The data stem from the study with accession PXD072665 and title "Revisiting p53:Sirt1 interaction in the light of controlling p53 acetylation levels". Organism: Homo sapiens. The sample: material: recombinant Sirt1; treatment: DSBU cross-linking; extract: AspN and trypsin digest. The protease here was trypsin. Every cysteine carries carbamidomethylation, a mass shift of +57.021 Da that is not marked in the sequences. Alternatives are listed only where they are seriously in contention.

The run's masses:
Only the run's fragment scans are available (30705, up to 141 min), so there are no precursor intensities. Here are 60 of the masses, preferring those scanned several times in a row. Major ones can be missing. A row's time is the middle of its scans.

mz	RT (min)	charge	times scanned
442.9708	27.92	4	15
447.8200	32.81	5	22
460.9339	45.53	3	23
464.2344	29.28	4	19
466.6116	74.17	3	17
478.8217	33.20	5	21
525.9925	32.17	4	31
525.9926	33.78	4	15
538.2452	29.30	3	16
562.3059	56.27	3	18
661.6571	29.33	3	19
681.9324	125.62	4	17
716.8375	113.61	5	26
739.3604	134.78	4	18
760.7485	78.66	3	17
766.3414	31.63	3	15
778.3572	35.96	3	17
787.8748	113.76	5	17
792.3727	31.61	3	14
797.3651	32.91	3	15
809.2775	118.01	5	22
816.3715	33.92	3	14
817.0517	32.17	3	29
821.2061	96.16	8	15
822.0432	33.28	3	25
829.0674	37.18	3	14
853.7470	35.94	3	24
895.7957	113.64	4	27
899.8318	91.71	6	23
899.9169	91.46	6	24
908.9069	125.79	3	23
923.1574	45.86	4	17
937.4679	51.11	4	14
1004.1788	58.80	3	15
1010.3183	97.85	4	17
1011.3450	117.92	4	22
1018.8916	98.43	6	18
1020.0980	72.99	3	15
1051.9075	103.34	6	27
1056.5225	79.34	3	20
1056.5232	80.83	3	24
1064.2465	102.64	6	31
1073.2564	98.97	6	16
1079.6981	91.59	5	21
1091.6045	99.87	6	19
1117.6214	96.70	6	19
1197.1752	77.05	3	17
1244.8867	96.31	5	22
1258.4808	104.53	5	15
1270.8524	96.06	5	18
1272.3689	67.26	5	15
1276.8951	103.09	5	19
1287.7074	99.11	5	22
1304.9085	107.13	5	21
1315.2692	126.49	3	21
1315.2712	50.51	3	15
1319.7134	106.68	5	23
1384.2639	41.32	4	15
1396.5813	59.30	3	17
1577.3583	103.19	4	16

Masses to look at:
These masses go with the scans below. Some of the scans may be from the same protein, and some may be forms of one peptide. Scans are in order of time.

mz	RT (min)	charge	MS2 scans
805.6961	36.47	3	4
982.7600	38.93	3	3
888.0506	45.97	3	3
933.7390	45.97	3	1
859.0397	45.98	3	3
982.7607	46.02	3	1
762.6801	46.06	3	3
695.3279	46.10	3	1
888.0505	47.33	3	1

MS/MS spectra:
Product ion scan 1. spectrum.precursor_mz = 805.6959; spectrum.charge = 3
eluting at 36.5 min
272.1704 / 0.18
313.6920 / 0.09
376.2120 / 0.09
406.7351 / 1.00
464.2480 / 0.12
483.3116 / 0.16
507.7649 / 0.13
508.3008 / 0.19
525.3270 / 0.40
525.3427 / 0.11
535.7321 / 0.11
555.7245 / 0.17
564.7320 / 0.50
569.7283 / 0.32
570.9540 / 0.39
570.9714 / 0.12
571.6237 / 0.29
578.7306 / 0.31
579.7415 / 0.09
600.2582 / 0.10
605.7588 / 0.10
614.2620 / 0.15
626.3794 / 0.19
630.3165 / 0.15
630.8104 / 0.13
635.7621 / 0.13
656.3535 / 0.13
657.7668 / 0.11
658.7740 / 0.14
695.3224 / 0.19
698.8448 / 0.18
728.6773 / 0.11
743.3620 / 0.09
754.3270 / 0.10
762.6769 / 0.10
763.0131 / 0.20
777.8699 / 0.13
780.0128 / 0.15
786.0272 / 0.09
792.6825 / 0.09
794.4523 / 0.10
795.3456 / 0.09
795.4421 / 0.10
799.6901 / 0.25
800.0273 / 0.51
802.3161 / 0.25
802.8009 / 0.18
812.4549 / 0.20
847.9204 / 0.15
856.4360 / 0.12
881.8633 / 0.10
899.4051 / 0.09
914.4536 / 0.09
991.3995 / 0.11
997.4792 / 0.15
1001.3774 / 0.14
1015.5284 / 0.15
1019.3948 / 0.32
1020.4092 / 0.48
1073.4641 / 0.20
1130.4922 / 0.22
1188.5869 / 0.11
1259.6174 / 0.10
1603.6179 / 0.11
Peptide candidates: {"ESDEEDRASHASSSDWTPRPR": "very strong, 99%"}
Peak assignments:
y2 272.1704
y5^2 313.6920
y6^2 406.7351
y7^2 464.2480
y8^2 507.7649
y4-NH3 508.3008
y4 525.3270
b10-H2O^2 569.7283
b10^2 578.7306
b11^2 614.2620
y5 626.3794
y11^2 630.3165
b12^2 657.7668
y18^3 695.3224
y12^2 698.8448
y20^3 762.6769
y20^3 13C 763.0131
y14^2 777.8699
y6-H2O 794.4523
y6-NH3 795.4421
p-H2O^3 799.6901
p-NH3^3 800.0273
b15^2 802.3161
y6 812.4549
a9 991.3995
y8-NH3 997.4792
b9-H2O 1001.3774
b9 1019.3948
y10 1188.5869
y11 1259.6174
b15 1603.6179

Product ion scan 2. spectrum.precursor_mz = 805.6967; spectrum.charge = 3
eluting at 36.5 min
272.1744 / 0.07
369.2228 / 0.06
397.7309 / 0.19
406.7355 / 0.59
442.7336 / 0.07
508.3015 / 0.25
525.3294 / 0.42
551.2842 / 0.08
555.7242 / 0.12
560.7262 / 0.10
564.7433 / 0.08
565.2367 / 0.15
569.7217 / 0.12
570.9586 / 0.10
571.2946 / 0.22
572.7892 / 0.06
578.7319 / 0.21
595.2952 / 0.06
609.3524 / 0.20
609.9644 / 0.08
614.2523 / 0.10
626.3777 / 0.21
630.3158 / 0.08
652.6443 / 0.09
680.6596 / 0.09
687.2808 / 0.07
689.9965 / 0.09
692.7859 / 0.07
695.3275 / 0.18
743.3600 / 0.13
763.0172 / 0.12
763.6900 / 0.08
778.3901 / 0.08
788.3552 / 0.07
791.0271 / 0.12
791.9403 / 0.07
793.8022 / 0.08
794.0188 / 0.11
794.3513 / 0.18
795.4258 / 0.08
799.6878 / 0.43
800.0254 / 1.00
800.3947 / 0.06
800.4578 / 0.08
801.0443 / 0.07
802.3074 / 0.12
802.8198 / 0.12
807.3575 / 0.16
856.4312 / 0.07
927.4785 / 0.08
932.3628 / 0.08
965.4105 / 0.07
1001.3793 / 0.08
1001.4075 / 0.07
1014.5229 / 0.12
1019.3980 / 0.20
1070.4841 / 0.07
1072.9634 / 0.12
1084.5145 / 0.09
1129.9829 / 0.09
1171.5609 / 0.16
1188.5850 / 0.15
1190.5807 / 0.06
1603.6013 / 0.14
The same precursor as scan 1 and at about the same time. The peaks in common include that scan's b15^2, y2, y4, y5, y6^2, y10, y11^2 and y18^3.
Peptide candidates: {"ESDEEDRASHASSSDWTPRPR": "very strong, 99%"}
Peak assignments:
y2 272.1744
y6-H2O^2 397.7309
y6^2 406.7355
y4-NH3 508.3015
y4 525.3294
y9^2 551.2842
b10-H2O^2 569.7217
b10^2 578.7319
y5-NH3 609.3524
b11^2 614.2523
y5 626.3777
y11^2 630.3158
y18^3 695.3275
b15-NH3^2 793.8022
y6-NH3 795.4258
p-H2O^3 799.6878
p-NH3^3 800.0254
b15^2 802.3074
y7 927.4785
b8 932.3628
b9-H2O 1001.3793
y8 1014.5229
b9 1019.3980
y9-NH3 1084.5145
y10-NH3 1171.5609
y10 1188.5850
b15 1603.6013

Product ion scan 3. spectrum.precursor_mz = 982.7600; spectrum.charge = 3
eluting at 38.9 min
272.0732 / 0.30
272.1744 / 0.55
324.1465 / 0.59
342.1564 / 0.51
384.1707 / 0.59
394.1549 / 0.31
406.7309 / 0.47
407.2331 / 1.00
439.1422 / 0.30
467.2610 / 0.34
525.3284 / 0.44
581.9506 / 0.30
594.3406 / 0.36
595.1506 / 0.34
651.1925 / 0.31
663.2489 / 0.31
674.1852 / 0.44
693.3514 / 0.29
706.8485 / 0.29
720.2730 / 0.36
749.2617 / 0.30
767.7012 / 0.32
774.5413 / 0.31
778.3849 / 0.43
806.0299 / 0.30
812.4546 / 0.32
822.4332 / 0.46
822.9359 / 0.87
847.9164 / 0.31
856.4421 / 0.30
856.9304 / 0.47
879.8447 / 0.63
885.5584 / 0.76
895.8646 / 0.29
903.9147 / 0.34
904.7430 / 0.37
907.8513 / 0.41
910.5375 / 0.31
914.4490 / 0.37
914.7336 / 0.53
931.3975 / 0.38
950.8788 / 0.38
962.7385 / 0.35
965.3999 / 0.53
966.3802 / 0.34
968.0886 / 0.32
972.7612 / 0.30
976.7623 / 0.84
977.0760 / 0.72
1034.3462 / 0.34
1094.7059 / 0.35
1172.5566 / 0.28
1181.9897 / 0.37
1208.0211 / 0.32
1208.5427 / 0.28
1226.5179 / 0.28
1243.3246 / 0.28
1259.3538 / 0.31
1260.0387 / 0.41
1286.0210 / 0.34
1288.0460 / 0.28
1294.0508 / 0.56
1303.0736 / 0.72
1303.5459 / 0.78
Relative to scan 2, the neutral mass is about 531.19 Da heavier. Recurring here: that scan's y2, y4 and y6^2. Shifted by that mass, divided by the ion's charge: that scan's b11^2 to 879.8447 (b15^2 here).
Peptide candidates: {"FHSCESDEEDRASHASSSDWTPRPR": "strong, 85%"}
Peak assignments:
y2 272.1744
y6^2 406.7309
y4 525.3284
y6 812.4546
b15^2 879.8447
p-H2O^3 976.7623
p-NH3^3 977.0760
y21^2 1208.0211
y22^2 1288.0460

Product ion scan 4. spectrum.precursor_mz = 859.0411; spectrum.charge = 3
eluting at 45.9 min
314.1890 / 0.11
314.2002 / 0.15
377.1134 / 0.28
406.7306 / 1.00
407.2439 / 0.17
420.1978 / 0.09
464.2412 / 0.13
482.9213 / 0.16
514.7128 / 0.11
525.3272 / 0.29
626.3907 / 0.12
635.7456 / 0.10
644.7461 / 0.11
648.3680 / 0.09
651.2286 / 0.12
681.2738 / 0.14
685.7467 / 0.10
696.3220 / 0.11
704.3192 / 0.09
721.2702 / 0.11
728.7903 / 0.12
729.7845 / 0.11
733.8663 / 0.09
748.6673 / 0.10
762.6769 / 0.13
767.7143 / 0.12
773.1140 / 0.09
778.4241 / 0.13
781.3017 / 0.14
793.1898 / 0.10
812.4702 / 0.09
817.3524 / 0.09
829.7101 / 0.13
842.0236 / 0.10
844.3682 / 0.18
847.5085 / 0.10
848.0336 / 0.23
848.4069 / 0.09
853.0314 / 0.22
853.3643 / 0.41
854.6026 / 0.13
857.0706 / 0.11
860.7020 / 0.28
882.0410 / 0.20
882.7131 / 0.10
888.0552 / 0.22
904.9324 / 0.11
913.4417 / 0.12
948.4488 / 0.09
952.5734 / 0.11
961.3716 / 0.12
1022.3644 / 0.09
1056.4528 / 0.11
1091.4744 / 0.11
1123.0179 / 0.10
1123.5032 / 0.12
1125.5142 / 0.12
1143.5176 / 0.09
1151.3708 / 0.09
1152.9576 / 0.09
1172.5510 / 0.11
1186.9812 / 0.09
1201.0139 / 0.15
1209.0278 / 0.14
Against scan 1, this peptide measures about 160.04 Da heavier. Shared peaks include scan 1's y4, y6^2, y7^2 and y20^3.
Peptide candidates: {"CESDEEDRASHASSSDWTPRPR": "moderate, 65%"}
Peak assignments:
b3 377.1134
y6^2 406.7306
y7^2 464.2412
y4 525.3272
b12-NH3^2 685.7467
y20^3 762.6769
b14^2 781.3017
p-H2O^3 853.0314
p-NH3^3 853.3643
y16-NH3^2 904.9324
y16^2 913.4417
y19-NH3^2 1091.4744
y20^2 1143.5176
b21^2 1201.0139

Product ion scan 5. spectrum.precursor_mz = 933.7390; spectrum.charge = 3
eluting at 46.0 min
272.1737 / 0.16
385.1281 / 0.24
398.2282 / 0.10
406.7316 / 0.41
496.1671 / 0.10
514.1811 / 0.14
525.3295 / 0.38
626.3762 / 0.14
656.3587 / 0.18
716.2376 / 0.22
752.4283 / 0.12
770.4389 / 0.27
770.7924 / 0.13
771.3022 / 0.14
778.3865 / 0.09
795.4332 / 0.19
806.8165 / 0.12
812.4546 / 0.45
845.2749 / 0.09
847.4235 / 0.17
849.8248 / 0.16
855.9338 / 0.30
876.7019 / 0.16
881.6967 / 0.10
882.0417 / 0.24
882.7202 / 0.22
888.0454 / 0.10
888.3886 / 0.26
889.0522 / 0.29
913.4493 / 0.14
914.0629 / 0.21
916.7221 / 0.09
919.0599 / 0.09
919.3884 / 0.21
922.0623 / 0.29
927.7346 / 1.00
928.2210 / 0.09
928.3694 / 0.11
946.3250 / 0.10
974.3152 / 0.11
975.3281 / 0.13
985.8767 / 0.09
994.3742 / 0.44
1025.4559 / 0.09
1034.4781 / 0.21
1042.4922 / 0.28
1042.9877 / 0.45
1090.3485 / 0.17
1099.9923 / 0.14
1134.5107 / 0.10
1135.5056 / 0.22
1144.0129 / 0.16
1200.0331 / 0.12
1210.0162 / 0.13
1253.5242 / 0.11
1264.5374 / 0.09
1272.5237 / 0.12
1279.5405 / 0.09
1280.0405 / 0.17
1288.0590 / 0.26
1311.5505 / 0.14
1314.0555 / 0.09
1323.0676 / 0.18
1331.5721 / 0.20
Relative to scan 3, the neutral mass is about 147.06 Da lighter. The peaks in common include scan 3's y2, y4, y6, y6^2 and y22^2.
Peptide candidates: {"HSCESDEEDRASHASSSDWTPRPR": "very strong, 99%"}
Peak assignments:
y2 272.1737
b3 385.1281
y6^2 406.7316
b4-H2O 496.1671
b4 514.1811
y4 525.3295
y5 626.3762
b6 716.2376
b13^2 770.7924
y6-NH3 795.4332
y6 812.4546
b7 845.2749
y15-NH3^2 847.4235
b15^2 849.8248
y15^2 855.9338
y23^3 888.0454
y16^2 913.4493
p-H2O^3 927.7346
a8 946.3250
b8 974.3152
b18^2 994.3742
y18^2 1042.4922
y18^2 13C 1042.9877
y19^2 1099.9923
y20-H2O^2 1134.5107
y22-NH3^2 1279.5405
y22-NH3^2 13C 1280.0405
y22^2 1288.0590
y23-NH3^2 1323.0676
y23^2 1331.5721

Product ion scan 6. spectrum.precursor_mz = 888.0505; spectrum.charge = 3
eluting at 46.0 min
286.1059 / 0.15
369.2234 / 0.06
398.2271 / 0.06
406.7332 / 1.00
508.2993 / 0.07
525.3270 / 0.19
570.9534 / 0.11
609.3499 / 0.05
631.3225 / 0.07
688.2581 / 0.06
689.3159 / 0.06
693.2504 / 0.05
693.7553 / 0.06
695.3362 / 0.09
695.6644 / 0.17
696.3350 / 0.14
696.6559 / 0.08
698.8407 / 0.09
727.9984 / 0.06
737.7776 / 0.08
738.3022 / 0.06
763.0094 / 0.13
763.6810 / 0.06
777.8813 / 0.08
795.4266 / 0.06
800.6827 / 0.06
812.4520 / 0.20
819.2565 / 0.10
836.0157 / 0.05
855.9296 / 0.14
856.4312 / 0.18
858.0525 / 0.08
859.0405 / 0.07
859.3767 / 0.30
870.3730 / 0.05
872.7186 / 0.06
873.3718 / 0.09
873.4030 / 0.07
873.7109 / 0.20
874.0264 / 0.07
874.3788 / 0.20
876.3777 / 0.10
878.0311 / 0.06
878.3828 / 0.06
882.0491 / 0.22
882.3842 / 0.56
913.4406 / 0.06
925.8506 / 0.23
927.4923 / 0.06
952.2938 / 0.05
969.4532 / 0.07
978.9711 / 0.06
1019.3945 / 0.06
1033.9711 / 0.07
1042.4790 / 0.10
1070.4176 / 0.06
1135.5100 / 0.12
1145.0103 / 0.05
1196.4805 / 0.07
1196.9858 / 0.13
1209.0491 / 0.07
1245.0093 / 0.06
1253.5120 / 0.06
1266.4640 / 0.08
Against scan 5, the neutral mass is about 137.07 Da lighter. Recurring here: that scan's y4, y6, y6^2, y15^2, y16^2 and y18^2. Moved by the same mass, divided by the ion's charge: that scan's b18^2 to 925.8506 (b17^2 here).
Peptide candidates: {"SCESDEEDRASHASSSDWTPRPR": "strong, 90%"}
Peak assignments:
y6^2 406.7332
y4-NH3 508.2993
y4 525.3270
y5-NH3 609.3499
b12-H2O^2 693.2504
b12-NH3^2 693.7553
y12^2 698.8407
b13^2 737.7776
y14^2 777.8813
y6-NH3 795.4266
y6 812.4520
b7-H2O 819.2565
y15^2 855.9296
y15^2 13C 856.4312
y22^3 859.0405
p-H2O^3 882.0491
p-NH3^3 882.3842
y16^2 913.4406
b17^2 925.8506
y7 927.4923
b8 952.2938
y17-NH3^2 969.4532
y18-NH3^2 1033.9711
y18^2 1042.4790
b11 1266.4640

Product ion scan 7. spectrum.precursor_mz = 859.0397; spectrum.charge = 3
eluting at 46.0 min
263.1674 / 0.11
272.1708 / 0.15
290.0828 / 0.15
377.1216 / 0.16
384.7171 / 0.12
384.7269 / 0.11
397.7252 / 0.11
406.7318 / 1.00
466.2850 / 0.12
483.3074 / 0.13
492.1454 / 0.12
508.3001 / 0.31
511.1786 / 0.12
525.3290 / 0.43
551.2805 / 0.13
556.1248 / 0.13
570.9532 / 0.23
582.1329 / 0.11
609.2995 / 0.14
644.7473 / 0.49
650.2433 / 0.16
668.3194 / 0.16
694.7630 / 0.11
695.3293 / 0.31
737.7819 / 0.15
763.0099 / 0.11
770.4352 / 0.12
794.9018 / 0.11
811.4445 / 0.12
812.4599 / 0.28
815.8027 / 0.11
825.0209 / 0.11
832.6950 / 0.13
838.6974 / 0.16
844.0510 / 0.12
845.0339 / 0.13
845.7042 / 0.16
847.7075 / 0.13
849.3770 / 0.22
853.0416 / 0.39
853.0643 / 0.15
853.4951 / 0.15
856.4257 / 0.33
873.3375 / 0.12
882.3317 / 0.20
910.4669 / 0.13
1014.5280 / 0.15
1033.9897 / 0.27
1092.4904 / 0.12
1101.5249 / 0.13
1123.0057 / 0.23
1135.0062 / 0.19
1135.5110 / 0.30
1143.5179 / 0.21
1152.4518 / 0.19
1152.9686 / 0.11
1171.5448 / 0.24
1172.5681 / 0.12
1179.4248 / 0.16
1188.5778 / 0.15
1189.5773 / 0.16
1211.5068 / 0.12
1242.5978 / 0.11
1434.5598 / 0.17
Relative to scan 6, the neutral mass is about 87.03 Da lighter. Shared peaks include that scan's y4, y6 and y6^2. Shifted by that mass, divided by the ion's charge: scan 6's b11 to 1179.4248 (b10 here), b17^2 to 882.3317 (b16^2 here).
Peptide candidates: {"CESDEEDRASHASSSDWTPRPR": "strong, 90%"}
Peak assignments:
y4^2 263.1674
y2 272.1708
b2 290.0828
y6-H2O^2 397.7252
y6^2 406.7318
b4 492.1454
y4-NH3 508.3001
b8^2 511.1786
y4 525.3290
y9^2 551.2805
b11-NH3^2 650.2433
b13^2 737.7819
y6 812.4599
b15-H2O^2 815.8027
p-H2O^3 853.0416
b16^2 882.3317
y7-NH3 910.4669
y8 1014.5280
y9 1101.5249
y20-NH3^2 1135.0062
y20-NH3^2 13C 1135.5110
y20^2 1143.5179
b20^2 1152.4518
y10-NH3 1171.5448
b10 1179.4248
y10 1188.5778
y10 13C 1189.5773
y11-NH3 1242.5978

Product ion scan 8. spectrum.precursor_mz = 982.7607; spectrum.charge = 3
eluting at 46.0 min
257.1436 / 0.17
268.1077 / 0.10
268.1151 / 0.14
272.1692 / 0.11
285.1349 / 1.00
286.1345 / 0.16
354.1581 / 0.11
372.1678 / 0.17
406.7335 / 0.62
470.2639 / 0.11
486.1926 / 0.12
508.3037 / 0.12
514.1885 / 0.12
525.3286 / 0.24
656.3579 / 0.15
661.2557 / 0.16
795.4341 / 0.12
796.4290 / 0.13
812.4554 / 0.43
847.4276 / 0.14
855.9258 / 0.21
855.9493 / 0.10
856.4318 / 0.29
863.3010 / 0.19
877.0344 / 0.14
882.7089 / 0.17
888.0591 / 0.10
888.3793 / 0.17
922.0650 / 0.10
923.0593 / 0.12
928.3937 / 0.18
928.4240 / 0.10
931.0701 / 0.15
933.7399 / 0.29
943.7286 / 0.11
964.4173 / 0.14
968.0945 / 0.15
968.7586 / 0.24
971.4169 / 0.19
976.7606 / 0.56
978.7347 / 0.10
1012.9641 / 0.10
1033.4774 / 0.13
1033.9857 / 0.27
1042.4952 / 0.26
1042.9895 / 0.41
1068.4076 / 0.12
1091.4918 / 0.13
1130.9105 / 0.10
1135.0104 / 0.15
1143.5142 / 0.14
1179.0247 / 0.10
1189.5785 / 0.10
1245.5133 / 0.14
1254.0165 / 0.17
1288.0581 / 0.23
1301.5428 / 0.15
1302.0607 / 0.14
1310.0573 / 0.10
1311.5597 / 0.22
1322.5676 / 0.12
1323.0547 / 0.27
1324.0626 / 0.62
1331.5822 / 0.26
The same precursor as scan 3, but 7 min later. The peaks in common include that scan's y2, y4, y6, y6^2 and y22^2.
Peptide candidates: {"FHSCESDEEDRASHASSSDWTPRPR": "strong, 90%"}
Peak assignments:
a2 257.1436
y2 272.1692
b2 285.1349
b3-H2O 354.1581
b3 372.1678
y6^2 406.7335
y4-NH3 508.3037
b4-H2O 514.1885
y4 525.3286
y6-NH3 795.4341
y6 812.4554
y15^2 855.9258
y15^2 13C 856.4318
b7 863.3010
y24^3 933.7399
p-H2O^3 976.7606
y18-H2O^2 1033.4774
y18-NH3^2 1033.9857
y18^2 1042.4952
y18^2 13C 1042.9895
y19-NH3^2 1091.4918
y20-NH3^2 1135.0104
y20^2 1143.5142
y22^2 1288.0581
y23-H2O^2 1322.5676
y23-NH3^2 1323.0547
y23^2 1331.5822

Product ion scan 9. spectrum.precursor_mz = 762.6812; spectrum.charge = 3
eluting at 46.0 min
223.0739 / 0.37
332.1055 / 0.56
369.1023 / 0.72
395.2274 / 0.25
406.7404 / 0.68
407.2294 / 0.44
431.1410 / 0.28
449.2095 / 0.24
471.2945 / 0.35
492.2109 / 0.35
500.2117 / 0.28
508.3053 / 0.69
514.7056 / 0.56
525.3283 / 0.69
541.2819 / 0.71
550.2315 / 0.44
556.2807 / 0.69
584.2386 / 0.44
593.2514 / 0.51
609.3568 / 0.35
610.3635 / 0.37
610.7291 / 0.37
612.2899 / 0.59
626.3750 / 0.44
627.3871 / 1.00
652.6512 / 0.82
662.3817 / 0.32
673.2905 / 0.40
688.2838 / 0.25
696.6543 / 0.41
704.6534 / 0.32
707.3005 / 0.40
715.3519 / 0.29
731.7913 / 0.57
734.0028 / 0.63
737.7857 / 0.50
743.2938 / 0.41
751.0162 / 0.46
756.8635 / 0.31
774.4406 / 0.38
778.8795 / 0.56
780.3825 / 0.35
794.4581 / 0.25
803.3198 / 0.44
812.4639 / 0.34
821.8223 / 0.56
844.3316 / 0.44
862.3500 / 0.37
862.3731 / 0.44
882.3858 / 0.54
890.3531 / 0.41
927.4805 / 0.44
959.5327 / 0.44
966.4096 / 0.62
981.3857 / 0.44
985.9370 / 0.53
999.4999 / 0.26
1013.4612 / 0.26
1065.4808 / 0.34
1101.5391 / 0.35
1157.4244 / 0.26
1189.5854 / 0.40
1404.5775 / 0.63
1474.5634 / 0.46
Compared with scan 1, this peptide measures about 129.04 Da lighter. Recurring here: scan 1's y4, y5 and y6. Moved by the same mass, divided by the ion's charge: that scan's b9 to 890.3531 (b8 here), b12^2 to 593.2514 (b11^2 here), b15 to 1474.5634 (b14 here), b15^2 to 737.7857 (b14^2 here).
Peptide candidates: {"SDEEDRASHASSSDWTPRPR": "moderate, 75%"}
Peak assignments:
b3 332.1055
internal DWTP 500.2117
y4-NH3 508.3053
y4 525.3283
b11-H2O^2 584.2386
b11^2 593.2514
y5-NH3 609.3568
y5 626.3750
b14^2 737.7857
b7 803.3198
y6 812.4639
b15-H2O^2 821.8223
a8 862.3500
b8 890.3531
y7 927.4805
y9 1101.5391
b14 1474.5634

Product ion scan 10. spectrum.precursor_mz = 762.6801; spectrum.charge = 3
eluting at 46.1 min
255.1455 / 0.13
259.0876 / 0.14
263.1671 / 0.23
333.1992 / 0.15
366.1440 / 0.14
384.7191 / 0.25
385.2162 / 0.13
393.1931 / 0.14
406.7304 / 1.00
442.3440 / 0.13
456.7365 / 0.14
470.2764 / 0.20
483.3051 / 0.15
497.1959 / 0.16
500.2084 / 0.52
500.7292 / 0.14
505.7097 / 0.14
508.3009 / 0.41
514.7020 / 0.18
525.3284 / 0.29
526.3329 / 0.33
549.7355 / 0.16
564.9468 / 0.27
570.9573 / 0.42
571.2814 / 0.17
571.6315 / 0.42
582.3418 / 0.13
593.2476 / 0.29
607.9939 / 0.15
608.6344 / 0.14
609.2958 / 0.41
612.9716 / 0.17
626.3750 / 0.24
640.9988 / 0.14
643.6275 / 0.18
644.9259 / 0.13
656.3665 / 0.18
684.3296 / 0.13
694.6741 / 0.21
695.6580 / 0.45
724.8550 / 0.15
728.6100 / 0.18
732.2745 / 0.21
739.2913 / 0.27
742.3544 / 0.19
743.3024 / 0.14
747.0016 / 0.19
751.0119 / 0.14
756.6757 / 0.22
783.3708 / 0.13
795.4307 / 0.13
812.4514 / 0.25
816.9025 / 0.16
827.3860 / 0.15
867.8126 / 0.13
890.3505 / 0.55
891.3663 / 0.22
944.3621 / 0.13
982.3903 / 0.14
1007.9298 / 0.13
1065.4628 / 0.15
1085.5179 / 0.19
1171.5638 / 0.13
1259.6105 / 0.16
Against scan 1, the neutral mass is about 129.05 Da lighter. Shared peaks include scan 1's y4, y5, y6, y6^2 and y11. Moved by the same mass, divided by the ion's charge: scan 1's b9 to 890.3505 (b8 here), b11^2 to 549.7355 (b10^2 here), b12^2 to 593.2476 (b11^2 here).
Peptide candidates: {"SDEEDRASHASSSDWTPRPR": "very strong, 99%"}
Peak assignments:
y2-NH3 255.1455
y4^2 263.1671
y6^2 406.7304
y4-NH3 508.3009
y4 525.3284
b10^2 549.7355
b11^2 593.2476
y5 626.3750
b6 732.2745
y13^2 742.3544
p-H2O^3 756.6757
y6-NH3 795.4307
y6 812.4514
b8 890.3505
b18^2 1007.9298
y10-NH3 1171.5638
y11 1259.6105

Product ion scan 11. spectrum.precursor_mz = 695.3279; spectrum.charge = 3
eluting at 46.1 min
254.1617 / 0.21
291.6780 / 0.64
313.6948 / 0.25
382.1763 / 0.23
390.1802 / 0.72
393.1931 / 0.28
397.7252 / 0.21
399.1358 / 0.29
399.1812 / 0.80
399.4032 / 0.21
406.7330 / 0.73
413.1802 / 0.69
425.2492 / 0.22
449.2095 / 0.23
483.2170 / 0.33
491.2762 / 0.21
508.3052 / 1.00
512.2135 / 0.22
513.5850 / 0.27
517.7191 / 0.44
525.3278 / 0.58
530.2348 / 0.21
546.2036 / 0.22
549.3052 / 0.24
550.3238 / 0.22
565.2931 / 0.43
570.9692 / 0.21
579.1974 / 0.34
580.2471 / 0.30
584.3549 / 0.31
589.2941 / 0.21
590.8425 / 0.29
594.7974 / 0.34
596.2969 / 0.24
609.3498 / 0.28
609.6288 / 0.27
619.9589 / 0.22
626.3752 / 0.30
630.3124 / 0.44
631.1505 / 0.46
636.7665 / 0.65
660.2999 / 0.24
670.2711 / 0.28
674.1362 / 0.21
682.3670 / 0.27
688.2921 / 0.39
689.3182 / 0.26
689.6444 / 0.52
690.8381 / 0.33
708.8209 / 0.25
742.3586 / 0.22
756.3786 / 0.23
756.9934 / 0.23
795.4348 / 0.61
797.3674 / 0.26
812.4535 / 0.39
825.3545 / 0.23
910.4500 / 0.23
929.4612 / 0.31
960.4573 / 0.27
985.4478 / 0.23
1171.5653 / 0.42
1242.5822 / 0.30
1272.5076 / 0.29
Compared with scan 10, the neutral mass is about 202.06 Da lighter. Shared peaks include scan 10's y4, y5, y6, y6^2 and y13^2. Shifted by that mass: that scan's b8 to 688.2921 (b6 here).
Peptide candidates: {"EEDRASHASSSDWTPRPR": "strong, 90%"}
Peak assignments:
y2-H2O 254.1617
y5^2 313.6948
y6-H2O^2 397.7252
y6^2 406.7330
b7^2 413.1802
y4-NH3 508.3052
b4-H2O 512.2135
y4 525.3278
y10^2 594.7974
y5-NH3 609.3498
y5 626.3752
y11^2 630.3124
b12^2 636.7665
a6 660.2999
b6-H2O 670.2711
b6 688.2921
p-H2O^3 689.3182
p-NH3^3 689.6444
y13^2 742.3586
y6-NH3 795.4348
y6 812.4535
b7 825.3545
y7-NH3 910.4500
y10-NH3 1171.5653
y11-NH3 1242.5822
b12 1272.5076

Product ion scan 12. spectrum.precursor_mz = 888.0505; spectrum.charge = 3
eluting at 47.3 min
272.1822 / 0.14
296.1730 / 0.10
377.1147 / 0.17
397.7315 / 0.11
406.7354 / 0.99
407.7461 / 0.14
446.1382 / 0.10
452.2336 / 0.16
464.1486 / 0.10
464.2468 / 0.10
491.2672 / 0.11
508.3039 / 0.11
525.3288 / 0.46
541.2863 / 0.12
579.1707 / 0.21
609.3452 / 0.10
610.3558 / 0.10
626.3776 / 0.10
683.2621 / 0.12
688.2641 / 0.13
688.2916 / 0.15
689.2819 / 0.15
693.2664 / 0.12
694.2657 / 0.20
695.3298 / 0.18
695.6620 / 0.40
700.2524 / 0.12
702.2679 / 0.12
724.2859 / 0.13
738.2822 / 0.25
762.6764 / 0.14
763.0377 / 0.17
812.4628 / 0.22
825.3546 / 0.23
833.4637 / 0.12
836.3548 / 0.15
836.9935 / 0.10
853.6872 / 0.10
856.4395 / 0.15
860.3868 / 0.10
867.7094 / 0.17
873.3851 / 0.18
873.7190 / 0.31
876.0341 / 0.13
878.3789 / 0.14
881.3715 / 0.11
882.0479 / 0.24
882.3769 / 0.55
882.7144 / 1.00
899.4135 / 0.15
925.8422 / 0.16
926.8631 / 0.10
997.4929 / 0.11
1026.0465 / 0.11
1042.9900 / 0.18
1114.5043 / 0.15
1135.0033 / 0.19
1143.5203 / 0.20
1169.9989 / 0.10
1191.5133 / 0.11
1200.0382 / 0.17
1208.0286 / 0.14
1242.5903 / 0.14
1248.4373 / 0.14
Same precursor as scan 6. Recurring here: that scan's b17^2, y4, y6 and y6^2.
Peptide candidates: {"SCESDEEDRASHASSSDWTPRPR": "strong, 90%"}
Peak assignments:
b3 377.1147
y6-H2O^2 397.7315
y6^2 406.7354
b4-H2O 446.1382
b4 464.1486
y7^2 464.2468
y4-NH3 508.3039
y4 525.3288
b5 579.1707
y5-NH3 609.3452
y5 626.3776
b12-H2O^2 693.2664
b12^2 702.2679
y20^3 762.6764
y6 812.4628
p-H2O^3 882.0479
p-NH3^3 882.3769
p-NH3^3 13C 882.7144
b17^2 925.8422
y8-NH3 997.4929
y20-NH3^2 1135.0033
y20^2 1143.5203
y21^2 1208.0286
y11-NH3 1242.5903
b11-H2O 1248.4373

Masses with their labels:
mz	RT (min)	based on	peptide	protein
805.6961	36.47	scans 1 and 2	ESDEEDRASHASSSDWTPRPR	SIRT1
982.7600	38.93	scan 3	FHSCESDEEDRASHASSSDWTPRPR	SIRT1
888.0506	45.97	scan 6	SCESDEEDRASHASSSDWTPRPR	SIRT1
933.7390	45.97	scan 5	HSCESDEEDRASHASSSDWTPRPR	SIRT1
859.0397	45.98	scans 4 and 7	CESDEEDRASHASSSDWTPRPR	SIRT1
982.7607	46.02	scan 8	FHSCESDEEDRASHASSSDWTPRPR	SIRT1
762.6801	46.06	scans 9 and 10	SDEEDRASHASSSDWTPRPR	SIRT1
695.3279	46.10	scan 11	EEDRASHASSSDWTPRPR	SIRT1
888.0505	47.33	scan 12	SCESDEEDRASHASSSDWTPRPR	SIRT1

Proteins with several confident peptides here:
- Scans 1, 2, 3, 5, 6, 7, 8, 10, 11 and 12: 7 peptides of NAD-dependent protein deacetylase sirtuin-1 (SIRT1, Q96EB6). These scans cover residues 157-181 of its 747 residues. Scans 4 and 9 may belong here too.